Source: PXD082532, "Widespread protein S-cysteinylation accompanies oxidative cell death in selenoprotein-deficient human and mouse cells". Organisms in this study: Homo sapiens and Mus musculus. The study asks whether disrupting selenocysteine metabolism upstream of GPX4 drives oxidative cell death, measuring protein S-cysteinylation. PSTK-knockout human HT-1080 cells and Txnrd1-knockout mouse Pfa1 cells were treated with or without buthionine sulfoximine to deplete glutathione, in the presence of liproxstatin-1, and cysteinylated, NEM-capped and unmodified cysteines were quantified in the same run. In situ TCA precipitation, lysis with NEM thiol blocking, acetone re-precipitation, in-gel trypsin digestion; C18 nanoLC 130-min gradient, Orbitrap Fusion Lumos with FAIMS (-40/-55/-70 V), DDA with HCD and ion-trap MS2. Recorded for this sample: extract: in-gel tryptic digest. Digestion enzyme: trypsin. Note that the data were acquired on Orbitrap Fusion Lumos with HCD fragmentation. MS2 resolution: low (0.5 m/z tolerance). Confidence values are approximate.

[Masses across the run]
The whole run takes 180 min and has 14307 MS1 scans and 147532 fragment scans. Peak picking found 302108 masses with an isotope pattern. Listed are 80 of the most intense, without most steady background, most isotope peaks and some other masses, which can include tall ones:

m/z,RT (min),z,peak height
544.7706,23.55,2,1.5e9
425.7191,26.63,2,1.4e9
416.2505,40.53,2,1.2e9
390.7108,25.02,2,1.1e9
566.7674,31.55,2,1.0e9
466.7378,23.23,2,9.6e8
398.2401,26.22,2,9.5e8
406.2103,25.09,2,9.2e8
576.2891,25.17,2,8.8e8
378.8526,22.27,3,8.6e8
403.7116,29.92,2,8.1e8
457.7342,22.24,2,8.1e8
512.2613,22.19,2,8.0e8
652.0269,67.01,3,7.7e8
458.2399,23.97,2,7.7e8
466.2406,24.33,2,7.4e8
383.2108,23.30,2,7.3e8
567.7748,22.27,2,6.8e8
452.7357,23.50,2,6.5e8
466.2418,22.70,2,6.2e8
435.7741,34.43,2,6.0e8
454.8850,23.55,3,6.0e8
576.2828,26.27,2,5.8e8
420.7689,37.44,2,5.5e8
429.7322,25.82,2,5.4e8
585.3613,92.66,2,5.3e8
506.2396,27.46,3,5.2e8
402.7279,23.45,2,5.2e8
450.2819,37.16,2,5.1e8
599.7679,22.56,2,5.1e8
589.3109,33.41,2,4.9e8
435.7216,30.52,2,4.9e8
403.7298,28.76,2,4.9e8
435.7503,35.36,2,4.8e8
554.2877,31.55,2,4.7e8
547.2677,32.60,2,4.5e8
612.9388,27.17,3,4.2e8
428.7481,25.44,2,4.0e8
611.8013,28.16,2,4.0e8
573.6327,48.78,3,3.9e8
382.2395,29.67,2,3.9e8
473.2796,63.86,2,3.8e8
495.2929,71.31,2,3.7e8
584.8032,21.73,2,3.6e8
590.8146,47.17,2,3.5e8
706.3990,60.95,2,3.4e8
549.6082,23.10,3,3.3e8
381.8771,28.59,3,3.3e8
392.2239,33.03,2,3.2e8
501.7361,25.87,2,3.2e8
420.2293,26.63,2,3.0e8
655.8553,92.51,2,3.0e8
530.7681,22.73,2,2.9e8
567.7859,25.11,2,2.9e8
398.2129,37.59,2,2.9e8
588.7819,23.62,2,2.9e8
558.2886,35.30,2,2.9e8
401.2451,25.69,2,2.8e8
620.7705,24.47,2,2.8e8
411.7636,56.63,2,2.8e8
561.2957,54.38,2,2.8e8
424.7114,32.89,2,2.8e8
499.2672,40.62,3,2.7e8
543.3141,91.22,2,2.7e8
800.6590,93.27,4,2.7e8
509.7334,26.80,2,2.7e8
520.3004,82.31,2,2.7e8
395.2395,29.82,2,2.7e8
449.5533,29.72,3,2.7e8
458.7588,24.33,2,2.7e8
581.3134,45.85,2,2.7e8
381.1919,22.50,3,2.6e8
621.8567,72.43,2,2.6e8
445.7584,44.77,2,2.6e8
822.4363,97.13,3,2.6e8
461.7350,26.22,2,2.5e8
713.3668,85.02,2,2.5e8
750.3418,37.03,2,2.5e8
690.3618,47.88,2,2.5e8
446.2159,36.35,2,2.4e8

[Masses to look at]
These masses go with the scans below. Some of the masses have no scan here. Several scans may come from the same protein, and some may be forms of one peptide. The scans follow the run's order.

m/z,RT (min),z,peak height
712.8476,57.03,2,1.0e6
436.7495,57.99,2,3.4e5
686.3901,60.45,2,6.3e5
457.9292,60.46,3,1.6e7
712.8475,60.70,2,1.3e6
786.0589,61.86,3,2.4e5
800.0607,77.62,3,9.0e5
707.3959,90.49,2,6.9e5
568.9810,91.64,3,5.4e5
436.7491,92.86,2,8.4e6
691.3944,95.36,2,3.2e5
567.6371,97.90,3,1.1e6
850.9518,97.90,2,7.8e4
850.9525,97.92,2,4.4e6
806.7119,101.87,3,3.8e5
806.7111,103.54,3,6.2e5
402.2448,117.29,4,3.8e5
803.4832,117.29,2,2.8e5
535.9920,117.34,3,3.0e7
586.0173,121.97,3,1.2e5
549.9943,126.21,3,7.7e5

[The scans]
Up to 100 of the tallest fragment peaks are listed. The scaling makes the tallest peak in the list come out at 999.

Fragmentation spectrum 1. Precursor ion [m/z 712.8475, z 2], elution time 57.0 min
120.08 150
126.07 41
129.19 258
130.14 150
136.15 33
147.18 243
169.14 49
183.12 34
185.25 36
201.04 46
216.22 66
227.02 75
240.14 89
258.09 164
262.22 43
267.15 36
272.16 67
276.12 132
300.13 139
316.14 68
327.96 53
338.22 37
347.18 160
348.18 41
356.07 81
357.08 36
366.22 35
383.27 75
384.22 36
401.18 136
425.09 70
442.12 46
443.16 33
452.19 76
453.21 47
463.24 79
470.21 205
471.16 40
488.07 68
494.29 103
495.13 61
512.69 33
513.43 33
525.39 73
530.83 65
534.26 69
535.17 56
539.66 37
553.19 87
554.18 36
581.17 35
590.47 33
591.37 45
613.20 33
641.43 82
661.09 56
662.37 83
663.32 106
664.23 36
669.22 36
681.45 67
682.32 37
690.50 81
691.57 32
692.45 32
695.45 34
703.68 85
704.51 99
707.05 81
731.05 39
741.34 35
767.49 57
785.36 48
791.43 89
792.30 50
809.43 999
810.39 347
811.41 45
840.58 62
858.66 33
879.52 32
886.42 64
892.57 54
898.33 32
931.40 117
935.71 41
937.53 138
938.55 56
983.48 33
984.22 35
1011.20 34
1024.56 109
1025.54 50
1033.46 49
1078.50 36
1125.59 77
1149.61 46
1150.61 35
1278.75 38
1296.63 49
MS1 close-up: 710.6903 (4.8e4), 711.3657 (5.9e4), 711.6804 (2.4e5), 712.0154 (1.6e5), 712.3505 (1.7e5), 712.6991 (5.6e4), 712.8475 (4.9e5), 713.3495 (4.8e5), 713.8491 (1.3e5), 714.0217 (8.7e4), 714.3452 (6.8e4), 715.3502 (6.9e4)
Proposed sequence: C[Nethylmaleimide]ATSKPAFFAEK
Estimated probability: 0.99
Protein: Annexin A1 (ANXA1, P04083, Homo sapiens)
Fragment annotation:
| m/z | ion |
|---|---|
| 120.08 | Imm-F |
| 129.19 | y1-H2O |
| 147.18 | y1 |
| 201.04 | a1 |
| 258.09 | y2-H2O |
| 272.16 | a2 |
| 276.12 | y2 |
| 300.13 | b2 |
| 347.18 | y3 |
| 401.18 | b3 |
| 470.21 | b4-H2O |
| 471.16 | b4-H2O+i |
| 494.29 | y4 |
| 641.43 | y5 |
| 703.68 | prec-H2O(2+) |
| 791.43 | y7-H2O |
| 792.30 | y7-H2O+i |
| 809.43 | y7 |
| 810.39 | y7+i |
| 931.40 | b8 |
| 937.53 | y8 |
| 938.55 | y8+i |
| 1024.56 | y9 |
| 1025.54 | y9+i |
| 1078.50 | b9 |
| 1125.59 | y10 |
| 1149.61 | b10 |
| 1150.61 | b10+i |

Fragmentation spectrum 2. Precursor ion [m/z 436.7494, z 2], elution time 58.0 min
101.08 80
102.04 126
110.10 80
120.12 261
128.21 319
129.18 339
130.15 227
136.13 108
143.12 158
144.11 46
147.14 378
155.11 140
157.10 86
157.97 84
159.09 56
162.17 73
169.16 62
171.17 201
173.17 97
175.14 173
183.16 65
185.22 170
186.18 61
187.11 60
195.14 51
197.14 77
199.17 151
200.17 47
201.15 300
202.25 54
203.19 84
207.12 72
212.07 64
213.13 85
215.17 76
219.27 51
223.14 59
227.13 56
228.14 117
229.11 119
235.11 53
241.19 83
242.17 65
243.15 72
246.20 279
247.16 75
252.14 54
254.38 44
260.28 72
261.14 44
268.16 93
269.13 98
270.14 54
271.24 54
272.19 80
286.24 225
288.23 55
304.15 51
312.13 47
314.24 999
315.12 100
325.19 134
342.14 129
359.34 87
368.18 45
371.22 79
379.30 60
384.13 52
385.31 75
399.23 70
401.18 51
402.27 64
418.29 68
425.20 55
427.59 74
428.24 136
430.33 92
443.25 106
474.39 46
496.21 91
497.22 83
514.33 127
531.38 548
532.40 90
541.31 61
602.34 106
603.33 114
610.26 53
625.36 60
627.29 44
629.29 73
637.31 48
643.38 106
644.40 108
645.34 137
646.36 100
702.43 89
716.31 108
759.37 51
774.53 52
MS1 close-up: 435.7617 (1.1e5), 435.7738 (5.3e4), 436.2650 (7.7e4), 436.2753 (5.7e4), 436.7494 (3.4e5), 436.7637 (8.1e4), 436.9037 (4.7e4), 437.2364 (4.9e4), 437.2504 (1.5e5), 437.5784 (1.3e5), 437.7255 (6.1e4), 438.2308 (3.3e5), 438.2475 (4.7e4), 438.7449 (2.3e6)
Proposed sequence: C[Nethylmaleimide]LTAIVK
Estimated probability: 0.99
Protein: Annexin A1 (ANXA1, P04083, Homo sapiens)
Fragment annotation:
| m/z | ion |
|---|---|
| 129.18 | y1-H2O |
| 147.14 | y1 |
| 201.15 | a1 |
| 246.20 | y2 |
| 314.24 | a2 |
| 342.14 | b2 |
| 359.34 | y3 |
| 425.20 | b3-H2O |
| 430.33 | y4 |
| 443.25 | b3 |
| 496.21 | b4-H2O |
| 514.33 | b4 or y5-NH3 |
| 531.38 | y5 |
| 532.40 | y5+i |
| 627.29 | b5 |
| 644.40 | y6 |

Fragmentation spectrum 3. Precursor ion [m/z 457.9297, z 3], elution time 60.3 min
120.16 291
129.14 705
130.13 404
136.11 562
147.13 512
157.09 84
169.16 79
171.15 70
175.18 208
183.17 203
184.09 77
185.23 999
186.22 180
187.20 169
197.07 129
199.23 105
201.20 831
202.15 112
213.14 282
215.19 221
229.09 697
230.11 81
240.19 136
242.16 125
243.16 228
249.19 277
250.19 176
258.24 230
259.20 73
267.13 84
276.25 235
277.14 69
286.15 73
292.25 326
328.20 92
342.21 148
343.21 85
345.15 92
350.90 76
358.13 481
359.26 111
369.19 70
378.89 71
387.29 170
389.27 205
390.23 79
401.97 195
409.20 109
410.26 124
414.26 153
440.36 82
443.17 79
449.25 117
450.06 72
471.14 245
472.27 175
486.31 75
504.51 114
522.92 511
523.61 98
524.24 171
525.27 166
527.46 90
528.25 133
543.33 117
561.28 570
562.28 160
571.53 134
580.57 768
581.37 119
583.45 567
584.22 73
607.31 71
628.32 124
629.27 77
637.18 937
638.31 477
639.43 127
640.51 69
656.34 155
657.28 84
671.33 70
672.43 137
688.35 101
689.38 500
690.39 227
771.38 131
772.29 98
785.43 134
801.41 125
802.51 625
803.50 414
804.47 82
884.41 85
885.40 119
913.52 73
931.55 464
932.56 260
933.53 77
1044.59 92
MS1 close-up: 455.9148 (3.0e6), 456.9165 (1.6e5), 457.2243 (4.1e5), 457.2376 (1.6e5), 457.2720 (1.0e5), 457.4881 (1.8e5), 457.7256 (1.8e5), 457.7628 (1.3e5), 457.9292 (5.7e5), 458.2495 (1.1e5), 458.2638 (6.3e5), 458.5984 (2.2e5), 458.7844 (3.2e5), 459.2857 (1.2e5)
Proposed sequence: VLDLELKGDIEK
Estimated probability: 0.99
Protein: Annexin A1 (ANXA1, P04083, Homo sapiens)
Fragment annotation:
| m/z | ion |
|---|---|
| 129.14 | y1-H2O |
| 147.13 | y1 |
| 185.23 | a2 |
| 213.14 | b2 |
| 276.25 | y2 |
| 328.20 | b3 |
| 342.21 | b6(2+) |
| 345.15 | y6(2+) |
| 389.27 | y3 |
| 401.97 | y7(2+) |
| 486.31 | y4-H2O |
| 522.92 | y9(2+) |
| 543.33 | y5-H2O |
| 561.28 | y5 |
| 562.28 | y5+i |
| 580.57 | y10(2+) |
| 637.18 | y11(2+) |
| 671.33 | y6-H2O |
| 689.38 | y6 |
| 690.39 | y6+i |
| 802.51 | y7 |
| 803.50 | y7+i |
| 913.52 | y8-H2O |
| 931.55 | y8 |
| 932.56 | y8+i |
| 1044.59 | y9 |

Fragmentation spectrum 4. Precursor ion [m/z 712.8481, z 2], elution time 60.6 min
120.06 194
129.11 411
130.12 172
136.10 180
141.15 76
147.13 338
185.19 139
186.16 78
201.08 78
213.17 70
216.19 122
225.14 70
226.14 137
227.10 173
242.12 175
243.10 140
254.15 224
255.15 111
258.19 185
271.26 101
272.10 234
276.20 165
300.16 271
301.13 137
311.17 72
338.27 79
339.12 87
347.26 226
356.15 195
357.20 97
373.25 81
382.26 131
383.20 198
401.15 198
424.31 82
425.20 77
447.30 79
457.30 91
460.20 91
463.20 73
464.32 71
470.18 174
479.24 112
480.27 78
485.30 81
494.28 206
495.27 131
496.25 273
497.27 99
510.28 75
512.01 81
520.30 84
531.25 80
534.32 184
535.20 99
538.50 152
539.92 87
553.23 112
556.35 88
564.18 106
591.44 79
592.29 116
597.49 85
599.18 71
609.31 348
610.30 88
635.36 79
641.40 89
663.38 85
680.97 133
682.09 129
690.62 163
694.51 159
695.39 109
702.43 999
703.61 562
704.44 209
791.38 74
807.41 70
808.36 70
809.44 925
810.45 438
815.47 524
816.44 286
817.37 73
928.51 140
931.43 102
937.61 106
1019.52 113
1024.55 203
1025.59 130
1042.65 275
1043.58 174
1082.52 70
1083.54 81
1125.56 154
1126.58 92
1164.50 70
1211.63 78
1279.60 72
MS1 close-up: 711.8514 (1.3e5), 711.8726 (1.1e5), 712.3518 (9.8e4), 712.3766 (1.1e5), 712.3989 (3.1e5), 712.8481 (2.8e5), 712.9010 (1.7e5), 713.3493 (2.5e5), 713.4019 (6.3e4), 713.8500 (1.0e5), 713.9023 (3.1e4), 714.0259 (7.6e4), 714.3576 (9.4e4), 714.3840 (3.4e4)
Same precursor as scan 1, but 4 min later. Shared peaks include scan 1's y2, y3, y4, y5, y7, y8, y9 and y10.
Proposed sequence: C[Nethylmaleimide]ATSKPAFFAEK
Estimated probability: 0.99
Protein: Annexin A1 (ANXA1, P04083, Homo sapiens)
Fragment annotation:
| m/z | ion |
|---|---|
| 120.06 | Imm-F |
| 129.11 | y1-H2O |
| 147.13 | y1 |
| 201.08 | a1 |
| 258.19 | y2-H2O |
| 272.10 | a2 |
| 276.20 | y2 |
| 300.16 | b2 |
| 347.26 | y3 |
| 373.25 | a3 |
| 383.20 | b3-H2O |
| 401.15 | b3 |
| 460.20 | a4 |
| 470.18 | b4-H2O |
| 494.28 | y4 |
| 599.18 | b5-NH3 |
| 641.40 | y5 |
| 791.38 | y7-H2O |
| 809.44 | y7 |
| 810.45 | y7+i |
| 931.43 | b8 |
| 937.61 | y8 |
| 1024.55 | y9 |
| 1025.59 | y9+i |
| 1125.56 | y10 |
| 1126.58 | y10+i |

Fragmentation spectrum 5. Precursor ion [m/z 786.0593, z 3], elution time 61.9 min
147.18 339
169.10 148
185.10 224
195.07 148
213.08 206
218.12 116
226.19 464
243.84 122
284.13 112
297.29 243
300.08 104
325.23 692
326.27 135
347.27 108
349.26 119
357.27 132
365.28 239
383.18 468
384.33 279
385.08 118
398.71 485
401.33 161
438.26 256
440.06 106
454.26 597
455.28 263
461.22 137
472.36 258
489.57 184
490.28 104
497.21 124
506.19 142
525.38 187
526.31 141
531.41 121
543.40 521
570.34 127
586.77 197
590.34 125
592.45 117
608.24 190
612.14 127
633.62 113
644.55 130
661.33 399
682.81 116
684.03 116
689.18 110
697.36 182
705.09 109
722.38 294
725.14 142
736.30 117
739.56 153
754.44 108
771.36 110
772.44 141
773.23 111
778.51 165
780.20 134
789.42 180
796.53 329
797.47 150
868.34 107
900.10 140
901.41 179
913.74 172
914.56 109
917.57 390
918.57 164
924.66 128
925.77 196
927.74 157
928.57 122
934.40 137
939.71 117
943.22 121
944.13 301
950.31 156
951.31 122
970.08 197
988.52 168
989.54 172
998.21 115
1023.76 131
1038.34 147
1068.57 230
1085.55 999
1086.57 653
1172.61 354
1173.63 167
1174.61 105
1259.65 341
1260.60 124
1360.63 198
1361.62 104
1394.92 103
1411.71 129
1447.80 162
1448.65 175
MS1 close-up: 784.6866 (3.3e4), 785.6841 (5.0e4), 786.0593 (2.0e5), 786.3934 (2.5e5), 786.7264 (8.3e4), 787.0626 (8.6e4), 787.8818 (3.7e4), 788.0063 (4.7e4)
Proposed sequence: [Acetyl]-LGSTAPQVLSTSSPAQQAENEAK
Estimated probability: 0.75
Protein: NSFL1 cofactor p47 (NSFL1C, Q9UNZ2, Homo sapiens), if the peptide is right
Fragment annotation:
| m/z | ion |
|---|---|
| 147.18 | y1 |
| 218.12 | y2 |
| 347.27 | y3 |
| 383.18 | b4-H2O |
| 401.33 | b4 |
| 454.26 | b5-H2O |
| 461.22 | y4 |
| 472.36 | b5 |
| 543.40 | y10(2+) |
| 586.77 | y11(2+) |
| 590.34 | y5 |
| 661.33 | y6 |
| 697.36 | b7 |
| 778.51 | b8-H2O |
| 789.42 | y7 |
| 796.53 | b8 |
| 797.47 | b8+i |
| 917.57 | y8 |
| 918.57 | y8+i |
| 939.71 | b19-H2O(2+) |
| 943.22 | y18(2+) |
| 988.52 | y9 |
| 1068.57 | y10-NH3 |
| 1085.55 | y10 |
| 1086.57 | y10+i |
| 1172.61 | y11 |
| 1173.63 | y11+i |
| 1259.65 | y12 |
| 1260.60 | y12+i |
| 1360.63 | y13 |
| 1361.62 | y13+i |
| 1447.80 | y14 |
| 1448.65 | y14+i |

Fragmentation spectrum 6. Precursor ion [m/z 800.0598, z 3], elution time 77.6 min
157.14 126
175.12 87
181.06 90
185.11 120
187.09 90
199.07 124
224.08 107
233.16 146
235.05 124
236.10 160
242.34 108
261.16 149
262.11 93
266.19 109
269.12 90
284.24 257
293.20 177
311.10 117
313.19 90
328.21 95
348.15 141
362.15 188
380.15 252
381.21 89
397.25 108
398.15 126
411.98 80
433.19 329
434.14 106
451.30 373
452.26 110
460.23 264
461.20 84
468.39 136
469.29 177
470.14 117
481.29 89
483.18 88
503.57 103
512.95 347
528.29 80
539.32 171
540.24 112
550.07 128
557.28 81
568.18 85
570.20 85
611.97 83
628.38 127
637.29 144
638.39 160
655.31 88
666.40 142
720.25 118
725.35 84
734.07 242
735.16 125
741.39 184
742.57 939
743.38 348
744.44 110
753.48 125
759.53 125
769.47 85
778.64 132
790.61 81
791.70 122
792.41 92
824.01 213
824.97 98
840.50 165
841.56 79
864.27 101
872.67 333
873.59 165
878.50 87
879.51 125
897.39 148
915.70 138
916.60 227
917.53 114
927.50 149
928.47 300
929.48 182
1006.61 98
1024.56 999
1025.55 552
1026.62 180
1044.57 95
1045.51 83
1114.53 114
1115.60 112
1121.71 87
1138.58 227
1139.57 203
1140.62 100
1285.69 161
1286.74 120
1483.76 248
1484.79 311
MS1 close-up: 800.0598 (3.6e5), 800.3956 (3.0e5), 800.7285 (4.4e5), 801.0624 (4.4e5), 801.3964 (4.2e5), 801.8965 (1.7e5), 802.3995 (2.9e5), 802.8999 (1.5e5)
Proposed sequence: [Acetyl]-GGPGSAVSPYPTFNPSSDVAALHK
Estimated probability: 0.85
Protein: Annexin A1 (ANXA1, P04083, Homo sapiens)
Fragment annotation:
| m/z | ion |
|---|---|
| 157.14 | b2 |
| 236.10 | b3-H2O |
| 266.19 | y2-H2O |
| 284.24 | y2 |
| 311.10 | b4 |
| 380.15 | b5-H2O or y3-NH3 |
| 397.25 | y3 |
| 398.15 | b5 |
| 451.30 | y4-NH3 or b6-H2O |
| 468.39 | y4 |
| 469.29 | b6 |
| 512.95 | y10(2+) |
| 539.32 | y5 |
| 557.28 | b12(2+) |
| 637.29 | b8-H2O |
| 638.39 | y6 |
| 655.31 | b8 |
| 742.57 | y14(2+) |
| 753.48 | y7 |
| 840.50 | y8 |
| 841.56 | y8+i |
| 872.67 | y16(2+) |
| 897.39 | b10-H2O |
| 927.50 | y9 |
| 1024.56 | y10 |
| 1025.55 | y10+i |
| 1044.57 | y20(2+) |
| 1121.71 | y22(2+) |
| 1138.58 | y11 |
| 1139.57 | y11+i |
| 1285.69 | y12 |
| 1286.74 | y12+i |
| 1483.76 | y14 |

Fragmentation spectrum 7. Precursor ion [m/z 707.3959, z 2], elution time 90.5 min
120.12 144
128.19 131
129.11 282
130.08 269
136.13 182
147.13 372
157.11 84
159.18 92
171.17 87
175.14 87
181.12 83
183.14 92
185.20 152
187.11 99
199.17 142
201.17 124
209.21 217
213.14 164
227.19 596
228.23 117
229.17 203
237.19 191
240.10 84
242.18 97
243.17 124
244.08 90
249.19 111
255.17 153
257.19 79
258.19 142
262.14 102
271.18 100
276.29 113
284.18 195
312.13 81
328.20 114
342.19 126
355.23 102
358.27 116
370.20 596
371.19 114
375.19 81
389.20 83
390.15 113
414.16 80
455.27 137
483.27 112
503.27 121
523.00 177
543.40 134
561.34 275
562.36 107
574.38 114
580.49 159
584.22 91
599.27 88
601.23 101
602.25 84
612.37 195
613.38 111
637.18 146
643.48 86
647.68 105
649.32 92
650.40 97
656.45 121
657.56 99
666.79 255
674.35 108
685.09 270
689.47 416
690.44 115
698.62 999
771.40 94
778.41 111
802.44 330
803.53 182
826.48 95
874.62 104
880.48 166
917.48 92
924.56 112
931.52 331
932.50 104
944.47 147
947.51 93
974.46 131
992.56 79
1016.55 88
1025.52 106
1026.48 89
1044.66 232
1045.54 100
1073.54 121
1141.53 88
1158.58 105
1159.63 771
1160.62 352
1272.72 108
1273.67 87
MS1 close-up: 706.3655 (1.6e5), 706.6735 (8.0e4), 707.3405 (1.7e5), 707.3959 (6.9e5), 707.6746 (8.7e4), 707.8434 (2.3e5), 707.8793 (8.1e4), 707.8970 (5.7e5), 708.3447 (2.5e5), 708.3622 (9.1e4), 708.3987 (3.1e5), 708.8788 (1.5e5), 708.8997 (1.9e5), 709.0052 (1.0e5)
Against scan 3, this peptide measures about 42.01 Da heavier. The peaks in common include scan 3's y3, y5, y6, y7, y8, y9, y9(2+) and y10(2+). Moved by the same mass: that scan's b2 to 255.17, b3 to 370.20.
Proposed sequence: [Acetyl]-VLDLELKGDIEK
Estimated probability: 0.85
Protein: Annexin A1 (ANXA1, P04083, Homo sapiens)
Fragment annotation:
| m/z | ion |
|---|---|
| 129.11 | y1-H2O |
| 147.13 | y1 |
| 227.19 | a2 |
| 237.19 | b2-H2O |
| 255.17 | b2 |
| 258.19 | y2-H2O |
| 276.29 | y2 |
| 342.19 | a3 |
| 370.20 | b3 |
| 389.20 | y3 |
| 455.27 | a4 |
| 483.27 | b4 |
| 523.00 | y9(2+) |
| 561.34 | y5 |
| 562.36 | y5+i |
| 580.49 | y10(2+) |
| 612.37 | b5 |
| 689.47 | y6 |
| 690.44 | y6+i |
| 698.62 | prec-H2O(2+) |
| 802.44 | y7 |
| 803.53 | y7+i |
| 931.52 | y8 |
| 932.50 | y8+i |
| 1025.52 | b9 |
| 1044.66 | y9 |
| 1045.54 | y9+i |
| 1159.63 | y10 |
| 1160.62 | y10+i |
| 1272.72 | y11 |
| 1273.67 | y11+i |

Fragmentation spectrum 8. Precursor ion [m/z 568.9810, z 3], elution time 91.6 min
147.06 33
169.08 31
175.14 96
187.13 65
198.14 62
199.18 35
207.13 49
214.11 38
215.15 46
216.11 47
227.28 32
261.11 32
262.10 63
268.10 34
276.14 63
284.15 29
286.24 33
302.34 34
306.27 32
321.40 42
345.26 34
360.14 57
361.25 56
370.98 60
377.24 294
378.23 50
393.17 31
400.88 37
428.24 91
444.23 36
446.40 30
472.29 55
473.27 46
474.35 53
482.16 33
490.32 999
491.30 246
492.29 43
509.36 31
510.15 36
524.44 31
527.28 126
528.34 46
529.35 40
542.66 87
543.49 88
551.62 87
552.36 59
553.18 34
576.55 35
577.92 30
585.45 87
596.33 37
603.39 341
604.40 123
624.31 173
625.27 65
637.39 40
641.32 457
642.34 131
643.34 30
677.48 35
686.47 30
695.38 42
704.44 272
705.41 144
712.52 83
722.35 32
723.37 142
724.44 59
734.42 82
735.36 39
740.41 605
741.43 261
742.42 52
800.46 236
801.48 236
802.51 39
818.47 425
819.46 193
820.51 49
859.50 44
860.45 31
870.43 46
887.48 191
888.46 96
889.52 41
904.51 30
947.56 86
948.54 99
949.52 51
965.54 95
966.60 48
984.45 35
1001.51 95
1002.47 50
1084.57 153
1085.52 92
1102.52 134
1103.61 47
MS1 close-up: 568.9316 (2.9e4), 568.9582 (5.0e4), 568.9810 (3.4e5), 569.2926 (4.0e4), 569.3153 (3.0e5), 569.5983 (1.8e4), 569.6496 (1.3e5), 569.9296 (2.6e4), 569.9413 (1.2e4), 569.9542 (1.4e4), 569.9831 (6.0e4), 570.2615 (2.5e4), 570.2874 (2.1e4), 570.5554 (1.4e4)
Proposed sequence: unidentified

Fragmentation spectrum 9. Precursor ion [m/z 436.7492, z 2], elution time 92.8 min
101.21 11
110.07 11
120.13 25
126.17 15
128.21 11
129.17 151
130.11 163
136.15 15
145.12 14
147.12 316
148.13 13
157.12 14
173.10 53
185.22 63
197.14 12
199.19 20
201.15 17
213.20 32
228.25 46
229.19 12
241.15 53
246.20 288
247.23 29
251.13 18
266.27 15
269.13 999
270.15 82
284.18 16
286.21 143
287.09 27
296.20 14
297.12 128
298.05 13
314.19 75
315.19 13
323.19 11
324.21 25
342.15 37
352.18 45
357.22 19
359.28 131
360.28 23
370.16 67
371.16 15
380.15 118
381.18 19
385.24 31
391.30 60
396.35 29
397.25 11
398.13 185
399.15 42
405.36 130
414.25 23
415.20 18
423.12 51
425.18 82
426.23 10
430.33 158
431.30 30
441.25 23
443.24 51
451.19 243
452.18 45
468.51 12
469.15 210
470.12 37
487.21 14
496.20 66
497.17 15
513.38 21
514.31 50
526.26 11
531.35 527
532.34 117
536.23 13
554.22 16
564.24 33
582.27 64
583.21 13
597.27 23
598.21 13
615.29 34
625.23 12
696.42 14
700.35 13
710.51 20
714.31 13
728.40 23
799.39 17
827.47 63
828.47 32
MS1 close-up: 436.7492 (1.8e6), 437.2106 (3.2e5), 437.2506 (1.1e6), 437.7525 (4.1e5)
Same precursor as scan 2, but 35 min later. Shared peaks include that scan's b2, b3, y1, y2, y3, y4 and y5.
Proposed sequence: C[Nethylmaleimide]LTAIVK
Estimated probability: 0.99
Protein: Annexin A1 (ANXA1, P04083, Homo sapiens)
Fragment annotation:
| m/z | ion |
|---|---|
| 129.17 | y1-H2O |
| 130.11 | y1-NH3 |
| 147.12 | y1 |
| 228.25 | y2-H2O |
| 246.20 | y2 |
| 314.19 | a2 |
| 324.21 | b2-H2O |
| 342.15 | b2 |
| 359.28 | y3 |
| 360.28 | y3+i |
| 425.18 | b3-H2O |
| 426.23 | b3-H2O+i |
| 430.33 | y4 |
| 431.30 | y4+i |
| 443.24 | b3 |
| 496.20 | b4-H2O |
| 497.17 | b4-H2O+i |
| 513.38 | y5-H2O |
| 531.35 | y5 |
| 532.34 | y5+i |

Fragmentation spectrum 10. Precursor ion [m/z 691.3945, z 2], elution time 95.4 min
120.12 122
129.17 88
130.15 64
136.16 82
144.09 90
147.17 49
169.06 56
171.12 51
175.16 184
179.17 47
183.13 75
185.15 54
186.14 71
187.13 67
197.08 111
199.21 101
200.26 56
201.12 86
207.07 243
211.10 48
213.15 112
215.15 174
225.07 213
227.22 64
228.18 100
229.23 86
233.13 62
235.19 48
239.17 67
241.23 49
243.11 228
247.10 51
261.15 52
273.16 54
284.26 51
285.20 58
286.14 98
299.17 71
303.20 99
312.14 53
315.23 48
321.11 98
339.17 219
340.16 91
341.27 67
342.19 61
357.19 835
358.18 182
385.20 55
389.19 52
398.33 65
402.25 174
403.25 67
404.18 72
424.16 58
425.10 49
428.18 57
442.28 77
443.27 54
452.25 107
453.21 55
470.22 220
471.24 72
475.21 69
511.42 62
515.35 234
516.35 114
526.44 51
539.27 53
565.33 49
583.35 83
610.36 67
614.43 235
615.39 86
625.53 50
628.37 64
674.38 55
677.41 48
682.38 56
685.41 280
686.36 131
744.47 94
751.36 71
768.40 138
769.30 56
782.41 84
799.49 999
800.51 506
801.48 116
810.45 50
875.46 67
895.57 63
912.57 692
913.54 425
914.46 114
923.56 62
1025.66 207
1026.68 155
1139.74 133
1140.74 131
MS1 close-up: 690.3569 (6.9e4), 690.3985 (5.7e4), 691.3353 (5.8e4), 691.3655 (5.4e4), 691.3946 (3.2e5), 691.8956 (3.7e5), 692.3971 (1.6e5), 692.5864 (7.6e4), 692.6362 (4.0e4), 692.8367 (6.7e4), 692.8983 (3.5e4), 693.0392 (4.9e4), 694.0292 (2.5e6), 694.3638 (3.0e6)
Proposed sequence: [Acetyl]-EANLLNAVIVQR
Estimated probability: 0.45
Protein: NSFL1 cofactor p47 (NSFL1C, Q9UNZ2, Homo sapiens), if the peptide is right
Fragment annotation:
| m/z | ion |
|---|---|
| 144.09 | a1 |
| 175.16 | y1 |
| 215.15 | a2 |
| 225.07 | b2-H2O |
| 243.11 | b2 |
| 285.20 | y2-H2O |
| 286.14 | y2-NH3 |
| 303.20 | y2 |
| 339.17 | b3-H2O |
| 357.19 | b3 |
| 358.18 | b3+i |
| 385.20 | y3-NH3 |
| 402.25 | y3 |
| 403.25 | y3+i |
| 442.28 | a4 |
| 452.25 | b4-H2O |
| 470.22 | b4 |
| 471.24 | b4+i |
| 515.35 | y4 |
| 565.33 | b5-H2O |
| 583.35 | b5 |
| 614.43 | y5 |
| 615.39 | y5+i |
| 682.38 | prec-H2O(2+) |
| 685.41 | y6 |
| 686.36 | y6+i |
| 751.36 | b7-NH3 |
| 768.40 | b7 |
| 769.30 | b7+i |
| 799.49 | y7 |
| 800.51 | y7+i |
| 895.57 | y8-NH3 |
| 912.57 | y8 |
| 913.54 | y8+i |
| 1025.66 | y9 |
| 1026.68 | y9+i |
| 1139.74 | y10 |

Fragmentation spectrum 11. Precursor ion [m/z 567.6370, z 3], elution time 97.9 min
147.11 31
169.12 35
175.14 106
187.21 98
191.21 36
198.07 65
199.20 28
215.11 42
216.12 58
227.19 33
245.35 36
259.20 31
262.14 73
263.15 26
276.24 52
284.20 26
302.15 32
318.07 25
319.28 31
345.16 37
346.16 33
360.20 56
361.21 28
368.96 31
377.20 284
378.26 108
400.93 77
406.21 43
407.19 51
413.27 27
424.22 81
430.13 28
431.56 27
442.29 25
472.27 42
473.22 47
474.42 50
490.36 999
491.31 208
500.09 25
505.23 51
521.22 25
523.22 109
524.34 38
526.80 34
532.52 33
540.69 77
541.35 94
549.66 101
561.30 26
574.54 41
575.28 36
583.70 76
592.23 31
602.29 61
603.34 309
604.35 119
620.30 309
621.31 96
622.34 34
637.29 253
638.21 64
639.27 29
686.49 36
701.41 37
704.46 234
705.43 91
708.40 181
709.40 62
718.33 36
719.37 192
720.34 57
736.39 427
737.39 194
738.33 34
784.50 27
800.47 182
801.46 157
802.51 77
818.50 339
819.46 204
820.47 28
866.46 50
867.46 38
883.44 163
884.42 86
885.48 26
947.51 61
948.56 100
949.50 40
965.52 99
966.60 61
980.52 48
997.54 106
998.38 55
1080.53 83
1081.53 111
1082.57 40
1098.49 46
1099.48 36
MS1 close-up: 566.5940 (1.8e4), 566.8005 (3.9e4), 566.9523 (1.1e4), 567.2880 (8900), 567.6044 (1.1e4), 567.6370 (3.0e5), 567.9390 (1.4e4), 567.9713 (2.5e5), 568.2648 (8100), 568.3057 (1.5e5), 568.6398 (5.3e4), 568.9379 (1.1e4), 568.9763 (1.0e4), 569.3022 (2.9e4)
Proposed sequence: KGTDVNVFNTILTTR, carrying a sodium ion in place of a proton (+21.982 Da) at an undetermined site
Estimated probability: 0.90
Protein: Annexin A1 (ANXA1, P04083, Homo sapiens)
Fragment annotation:
| m/z | ion |
|---|---|
| 169.12 | b2-NH3 |
| 175.14 | y1 |
| 276.24 | y2 |
| 377.20 | y3 |
| 406.21 | b4-H2O |
| 407.19 | b4-NH3 |
| 424.22 | b4 |
| 472.27 | y4-H2O |
| 490.36 | y4 |
| 491.31 | y4+i |
| 505.23 | b5-H2O |
| 523.22 | b5 |
| 524.34 | b5+i |
| 549.66 | b10(2+) |
| 603.34 | y5 |
| 604.35 | y5+i |
| 620.30 | b6-NH3 |
| 621.31 | b6-NH3+i |
| 637.29 | b6 |
| 638.21 | b6+i |
| 704.46 | y6 |
| 705.43 | y6+i |
| 718.33 | b7-H2O |
| 719.37 | b7-NH3 |
| 720.34 | b7-NH3+i |
| 736.39 | b7 |
| 737.39 | b7+i |
| 800.47 | y7-H2O |
| 818.50 | y7 |
| 819.46 | y7+i |
| 883.44 | b8 |
| 884.42 | b8+i |
| 948.56 | y8-NH3 |
| 949.50 | y8-NH3+i |
| 965.52 | y8 |
| 966.60 | y8+i |
| 997.54 | b9 |
| 998.38 | b9+i |
| 1080.53 | b10-H2O |
| 1081.53 | b10-NH3 |
| 1082.57 | b10-NH3+i |
| 1098.49 | b10 |
| 1099.48 | b10+i |

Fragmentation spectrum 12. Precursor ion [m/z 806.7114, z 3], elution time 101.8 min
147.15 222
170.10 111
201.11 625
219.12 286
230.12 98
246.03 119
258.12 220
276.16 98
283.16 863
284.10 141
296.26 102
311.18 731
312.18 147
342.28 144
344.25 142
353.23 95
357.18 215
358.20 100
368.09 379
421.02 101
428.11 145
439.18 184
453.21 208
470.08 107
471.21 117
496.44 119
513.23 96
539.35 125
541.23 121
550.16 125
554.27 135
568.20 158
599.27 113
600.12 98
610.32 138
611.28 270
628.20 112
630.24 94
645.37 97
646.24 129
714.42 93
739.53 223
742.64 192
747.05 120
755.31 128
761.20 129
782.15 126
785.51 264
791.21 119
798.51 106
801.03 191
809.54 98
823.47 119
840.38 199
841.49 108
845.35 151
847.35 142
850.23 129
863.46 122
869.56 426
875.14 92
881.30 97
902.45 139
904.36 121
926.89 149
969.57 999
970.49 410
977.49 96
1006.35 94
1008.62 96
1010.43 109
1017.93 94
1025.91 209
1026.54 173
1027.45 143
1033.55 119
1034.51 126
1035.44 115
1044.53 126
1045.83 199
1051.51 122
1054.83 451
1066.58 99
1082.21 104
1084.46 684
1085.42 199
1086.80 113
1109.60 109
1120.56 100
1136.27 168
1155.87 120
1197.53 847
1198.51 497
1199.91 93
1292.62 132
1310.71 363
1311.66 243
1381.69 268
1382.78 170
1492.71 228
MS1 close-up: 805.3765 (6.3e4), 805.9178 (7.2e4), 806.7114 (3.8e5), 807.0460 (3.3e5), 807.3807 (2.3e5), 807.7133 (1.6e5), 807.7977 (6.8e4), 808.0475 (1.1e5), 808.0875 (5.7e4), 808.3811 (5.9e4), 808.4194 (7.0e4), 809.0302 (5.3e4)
Proposed sequence: M[Oxidation]YGISLC[Nethylmaleimide]QAILDETKGDYEK
Estimated probability: 0.99
Protein: Annexin A1 (ANXA1, P04083, Homo sapiens)
Fragment annotation:
| m/z | ion |
|---|---|
| 147.15 | y1 |
| 258.12 | y2-H2O |
| 276.16 | y2 |
| 283.16 | a2 |
| 311.18 | b2 |
| 368.09 | b3 |
| 439.18 | y3 |
| 453.21 | a4 |
| 554.27 | y4 |
| 568.20 | b5 |
| 599.27 | y10(2+) |
| 611.28 | y5 |
| 755.31 | y13(2+) |
| 801.03 | prec-H2O(3+) |
| 840.38 | y7 |
| 841.49 | y7+i |
| 869.56 | y14(2+) |
| 904.36 | b15(2+) |
| 969.57 | y16(2+) or y8 |
| 1054.83 | y18(2+) |
| 1084.46 | y9 |
| 1085.42 | y9+i |
| 1136.27 | y19(2+) |
| 1197.53 | y10 |
| 1198.51 | y10+i |
| 1310.71 | y11 |
| 1311.66 | y11+i |
| 1381.69 | y12 |
| 1382.78 | y12+i |

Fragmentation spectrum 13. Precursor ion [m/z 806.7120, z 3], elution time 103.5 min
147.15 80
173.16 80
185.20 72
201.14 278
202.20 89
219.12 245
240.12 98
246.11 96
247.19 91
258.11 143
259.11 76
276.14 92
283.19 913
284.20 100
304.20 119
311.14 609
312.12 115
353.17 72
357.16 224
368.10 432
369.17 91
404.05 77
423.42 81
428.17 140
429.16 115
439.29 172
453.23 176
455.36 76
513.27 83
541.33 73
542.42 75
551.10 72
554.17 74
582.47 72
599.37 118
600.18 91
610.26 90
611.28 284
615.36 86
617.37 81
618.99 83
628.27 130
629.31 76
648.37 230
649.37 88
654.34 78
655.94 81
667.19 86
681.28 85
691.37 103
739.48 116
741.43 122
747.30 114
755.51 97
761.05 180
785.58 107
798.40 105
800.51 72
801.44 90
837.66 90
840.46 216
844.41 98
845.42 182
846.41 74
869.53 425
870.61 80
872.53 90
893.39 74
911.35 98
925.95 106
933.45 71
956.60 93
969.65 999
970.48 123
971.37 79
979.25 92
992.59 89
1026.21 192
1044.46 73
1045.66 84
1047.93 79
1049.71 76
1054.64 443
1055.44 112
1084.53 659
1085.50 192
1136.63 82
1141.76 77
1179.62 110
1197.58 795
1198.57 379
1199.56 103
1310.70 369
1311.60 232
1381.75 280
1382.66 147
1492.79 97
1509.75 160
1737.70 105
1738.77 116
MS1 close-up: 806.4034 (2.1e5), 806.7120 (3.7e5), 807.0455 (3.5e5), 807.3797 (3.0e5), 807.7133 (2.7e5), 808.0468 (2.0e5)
The same precursor as scan 12, but 2 min later. The peaks in common include scan 12's y9, y10, y10(2+), y11, y12, y13(2+), y14(2+) and y18(2+).
Proposed sequence: M[Oxidation]YGISLC[Nethylmaleimide]QAILDETKGDYEK
Estimated probability: 0.99
Protein: Annexin A1 (ANXA1, P04083, Homo sapiens)
Fragment annotation:
| m/z | ion |
|---|---|
| 147.15 | y1 |
| 276.14 | y2 |
| 283.19 | a2 |
| 311.14 | b2 |
| 368.10 | b3 |
| 369.17 | b3+i |
| 439.29 | y3 |
| 453.23 | a4 |
| 554.17 | y4 |
| 599.37 | y10(2+) |
| 611.28 | y5 |
| 655.94 | y11(2+) |
| 681.28 | b6 |
| 691.37 | y12(2+) |
| 739.48 | y6 |
| 755.51 | y13(2+) |
| 840.46 | y7 |
| 869.53 | y14(2+) |
| 925.95 | y15(2+) |
| 969.65 | y16(2+) |
| 1026.21 | y17(2+) |
| 1045.66 | y18-H2O(2+) |
| 1054.64 | y18(2+) |
| 1084.53 | y9 |
| 1085.50 | y9+i |
| 1179.62 | y10-H2O |
| 1197.58 | y10 |
| 1198.57 | y10+i |
| 1310.70 | y11 |
| 1311.60 | y11+i |
| 1381.75 | y12 |
| 1382.66 | y12+i |
| 1492.79 | y13-NH3 |
| 1509.75 | y13 |
| 1737.70 | y14 |
| 1738.77 | y14+i |

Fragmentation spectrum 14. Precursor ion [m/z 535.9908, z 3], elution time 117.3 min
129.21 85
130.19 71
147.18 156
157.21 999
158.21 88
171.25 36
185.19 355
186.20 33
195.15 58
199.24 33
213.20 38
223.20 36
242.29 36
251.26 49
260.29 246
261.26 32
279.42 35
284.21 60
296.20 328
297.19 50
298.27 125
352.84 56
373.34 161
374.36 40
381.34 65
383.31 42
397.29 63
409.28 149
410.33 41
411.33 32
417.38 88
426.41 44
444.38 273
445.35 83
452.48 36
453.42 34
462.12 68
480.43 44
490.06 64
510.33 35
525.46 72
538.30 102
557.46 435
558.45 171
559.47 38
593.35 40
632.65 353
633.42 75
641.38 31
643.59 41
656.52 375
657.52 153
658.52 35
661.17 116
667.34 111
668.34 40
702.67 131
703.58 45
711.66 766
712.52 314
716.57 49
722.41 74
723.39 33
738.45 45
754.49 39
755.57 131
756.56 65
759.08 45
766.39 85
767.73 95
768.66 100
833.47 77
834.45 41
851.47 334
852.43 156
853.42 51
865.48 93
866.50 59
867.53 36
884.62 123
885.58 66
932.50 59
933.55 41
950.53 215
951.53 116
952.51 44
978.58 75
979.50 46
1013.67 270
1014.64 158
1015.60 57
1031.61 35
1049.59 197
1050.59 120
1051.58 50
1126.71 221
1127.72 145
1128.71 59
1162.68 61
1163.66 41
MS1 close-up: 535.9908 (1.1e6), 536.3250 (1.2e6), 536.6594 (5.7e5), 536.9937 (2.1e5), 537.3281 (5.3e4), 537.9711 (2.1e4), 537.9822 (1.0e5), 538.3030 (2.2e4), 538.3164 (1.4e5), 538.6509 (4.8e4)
Proposed sequence: ALTGHLEEVVLALLK
Estimated probability: 0.99
Protein: Annexin A1 (ANXA1, P04083, Homo sapiens)
Fragment annotation:
| m/z | ion |
|---|---|
| 129.21 | y1-H2O |
| 147.18 | y1 |
| 157.21 | a2 |
| 185.19 | b2 |
| 260.29 | y2 |
| 373.34 | y3 |
| 374.36 | y3+i |
| 417.38 | b8-H2O(2+) |
| 444.38 | y4 |
| 445.35 | y4+i |
| 480.43 | b5 |
| 525.46 | b10(2+) |
| 557.46 | y5 |
| 558.45 | y5+i |
| 593.35 | b6 |
| 632.65 | y11(2+) |
| 656.52 | y6 |
| 657.52 | y6+i |
| 661.17 | y12(2+) |
| 702.67 | y13-H2O(2+) |
| 711.66 | y13(2+) |
| 722.41 | b7 |
| 723.39 | b7+i |
| 755.57 | y7 |
| 756.56 | y7+i |
| 833.47 | b8-H2O |
| 834.45 | b8-H2O+i |
| 851.47 | b8 |
| 852.43 | b8+i |
| 884.62 | y8 |
| 885.58 | y8+i |
| 932.50 | b9-H2O |
| 933.55 | b9-H2O+i |
| 950.53 | b9 |
| 951.53 | b9+i |
| 1013.67 | y9 |
| 1014.64 | y9+i |
| 1031.61 | b10-H2O |
| 1049.59 | b10 |
| 1050.59 | b10+i |
| 1126.71 | y10 |
| 1127.72 | y10+i |
| 1162.68 | b11 |
| 1163.66 | b11+i |

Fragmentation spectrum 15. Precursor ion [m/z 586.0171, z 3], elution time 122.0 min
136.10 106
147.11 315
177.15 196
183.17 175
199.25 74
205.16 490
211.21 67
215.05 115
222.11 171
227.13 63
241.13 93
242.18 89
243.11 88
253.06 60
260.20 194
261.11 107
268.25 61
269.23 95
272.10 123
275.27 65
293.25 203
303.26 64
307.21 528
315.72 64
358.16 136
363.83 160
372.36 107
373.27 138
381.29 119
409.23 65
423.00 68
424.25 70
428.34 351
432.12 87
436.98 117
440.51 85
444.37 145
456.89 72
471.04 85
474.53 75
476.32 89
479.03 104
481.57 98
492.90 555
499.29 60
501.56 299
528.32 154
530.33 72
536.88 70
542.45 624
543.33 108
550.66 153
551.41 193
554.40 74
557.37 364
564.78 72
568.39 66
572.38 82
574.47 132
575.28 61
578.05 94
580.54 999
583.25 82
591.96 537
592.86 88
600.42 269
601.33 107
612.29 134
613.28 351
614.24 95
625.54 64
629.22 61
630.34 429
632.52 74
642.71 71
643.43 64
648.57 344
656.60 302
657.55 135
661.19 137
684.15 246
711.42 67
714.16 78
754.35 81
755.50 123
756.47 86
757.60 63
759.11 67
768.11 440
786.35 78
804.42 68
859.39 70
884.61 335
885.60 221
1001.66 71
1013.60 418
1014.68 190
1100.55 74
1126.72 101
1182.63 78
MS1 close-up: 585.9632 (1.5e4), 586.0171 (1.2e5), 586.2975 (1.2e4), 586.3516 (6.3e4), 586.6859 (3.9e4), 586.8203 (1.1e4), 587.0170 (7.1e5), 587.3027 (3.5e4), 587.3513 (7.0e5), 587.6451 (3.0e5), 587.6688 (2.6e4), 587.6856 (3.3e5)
Proposed sequence: no reliable match

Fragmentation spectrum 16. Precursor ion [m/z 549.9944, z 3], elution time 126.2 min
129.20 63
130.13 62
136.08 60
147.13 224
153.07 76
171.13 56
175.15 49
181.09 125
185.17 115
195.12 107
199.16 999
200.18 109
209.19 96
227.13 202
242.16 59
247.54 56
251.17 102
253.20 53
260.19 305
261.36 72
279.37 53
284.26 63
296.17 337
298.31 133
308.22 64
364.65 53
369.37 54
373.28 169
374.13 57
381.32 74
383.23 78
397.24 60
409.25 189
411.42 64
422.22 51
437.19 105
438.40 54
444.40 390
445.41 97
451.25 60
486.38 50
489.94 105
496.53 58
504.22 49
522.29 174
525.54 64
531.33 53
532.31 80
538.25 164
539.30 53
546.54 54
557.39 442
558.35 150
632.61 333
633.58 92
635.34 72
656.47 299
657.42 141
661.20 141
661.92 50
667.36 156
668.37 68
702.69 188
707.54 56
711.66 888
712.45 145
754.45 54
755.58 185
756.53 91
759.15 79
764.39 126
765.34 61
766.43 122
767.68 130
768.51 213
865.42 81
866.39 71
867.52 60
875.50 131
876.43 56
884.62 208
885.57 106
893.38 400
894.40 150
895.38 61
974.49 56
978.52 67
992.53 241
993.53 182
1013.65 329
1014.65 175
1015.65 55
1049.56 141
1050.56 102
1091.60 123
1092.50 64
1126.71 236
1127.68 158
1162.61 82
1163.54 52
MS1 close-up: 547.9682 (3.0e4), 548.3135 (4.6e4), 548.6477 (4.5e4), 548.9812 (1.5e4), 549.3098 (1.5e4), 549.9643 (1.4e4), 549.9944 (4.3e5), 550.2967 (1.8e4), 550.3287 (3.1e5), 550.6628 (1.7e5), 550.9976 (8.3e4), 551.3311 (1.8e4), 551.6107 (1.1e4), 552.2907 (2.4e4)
Compared with scan 14, the neutral mass is about 42.01 Da heavier. Recurring here: that scan's y6, y7, y8, y9, y10, y11(2+), y12(2+) and y13(2+). Shifted by that mass: that scan's b2 to 227.13, b5 to 522.29, b6 to 635.34, b7 to 764.39, b8 to 893.38.
Proposed sequence: [Acetyl]-ALTGHLEEVVLALLK
Estimated probability: 0.60
Protein: Annexin A1 (ANXA1, P04083, Homo sapiens), if the peptide is right
Fragment annotation:
| m/z | ion |
|---|---|
| 129.20 | y1-H2O |
| 147.13 | y1 |
| 199.16 | a2 |
| 209.19 | b2-H2O |
| 227.13 | b2 |
| 242.16 | y2-H2O |
| 260.19 | y2 |
| 373.28 | y3 |
| 374.13 | y3+i |
| 444.40 | y4 |
| 445.41 | y4+i |
| 504.22 | b5-H2O |
| 522.29 | b5 |
| 546.54 | b10(2+) |
| 557.39 | y5 |
| 558.35 | y5+i |
| 632.61 | y11(2+) |
| 635.34 | b6 |
| 656.47 | y6 |
| 657.42 | y6+i |
| 661.20 | y12(2+) |
| 711.66 | y13(2+) |
| 755.58 | y7 |
| 756.53 | y7+i |
| 764.39 | b7 |
| 765.34 | b7+i |
| 884.62 | y8 |
| 885.57 | y8+i |
| 893.38 | b8 |
| 894.40 | b8+i |
| 974.49 | b9-H2O |
| 992.53 | b9 |
| 993.53 | b9+i |
| 1013.65 | y9 |
| 1014.65 | y9+i |
| 1091.60 | b10 |
| 1092.50 | b10+i |
| 1126.71 | y10 |
| 1127.68 | y10+i |

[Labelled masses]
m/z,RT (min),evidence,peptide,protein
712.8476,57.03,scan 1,C[Nethylmaleimide]ATSKPAFFAEK,ANXA1
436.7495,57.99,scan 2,C[Nethylmaleimide]LTAIVK,ANXA1
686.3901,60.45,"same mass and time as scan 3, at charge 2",VLDLELKGDIEK,ANXA1
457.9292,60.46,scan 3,VLDLELKGDIEK,ANXA1
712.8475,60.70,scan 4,C[Nethylmaleimide]ATSKPAFFAEK,ANXA1
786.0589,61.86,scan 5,[Acetyl]-LGSTAPQVLSTSSPAQQAENEAK (uncertain),"NSFL1C, if the peptide is right"
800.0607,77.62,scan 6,[Acetyl]-GGPGSAVSPYPTFNPSSDVAALHK,ANXA1
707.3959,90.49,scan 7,[Acetyl]-VLDLELKGDIEK,ANXA1
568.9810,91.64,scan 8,unknown,-
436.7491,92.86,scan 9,C[Nethylmaleimide]LTAIVK,ANXA1
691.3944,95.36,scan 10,[Acetyl]-EANLLNAVIVQR (only a guess),"NSFL1C, if the peptide is right"
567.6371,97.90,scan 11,KGTDVNVFNTILTTR + a sodium ion in place of a proton (+21.982 Da) (site open),ANXA1
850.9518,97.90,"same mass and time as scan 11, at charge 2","KGTDVNVFNTILTTR plus a sodium ion in place of a proton (+21.982 Da), site not determined",ANXA1
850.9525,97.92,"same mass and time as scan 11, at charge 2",KGTDVNVFNTILTTR + a sodium ion in place of a proton (+21.982 Da) (site open),ANXA1
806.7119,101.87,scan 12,M[Oxidation]YGISLC[Nethylmaleimide]QAILDETKGDYEK,ANXA1
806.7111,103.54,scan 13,M[Oxidation]YGISLC[Nethylmaleimide]QAILDETKGDYEK,ANXA1
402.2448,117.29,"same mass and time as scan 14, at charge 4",ALTGHLEEVVLALLK,ANXA1
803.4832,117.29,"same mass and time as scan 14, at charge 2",ALTGHLEEVVLALLK,ANXA1
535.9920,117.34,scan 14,ALTGHLEEVVLALLK,ANXA1
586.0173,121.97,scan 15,unknown,-
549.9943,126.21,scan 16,[Acetyl]-ALTGHLEEVVLALLK (uncertain),"ANXA1, if the peptide is right"

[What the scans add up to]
- Scans 1, 2, 3, 4, 6, 7, 9, 11, 12, 13 and 14: 7 peptides of Annexin A1 (ANXA1, P04083, Homo sapiens). These scans cover residues 30-53, 99-113, 214-228, 251-281 and 318-337 of its 346 residues. Scan 16 may belong here too.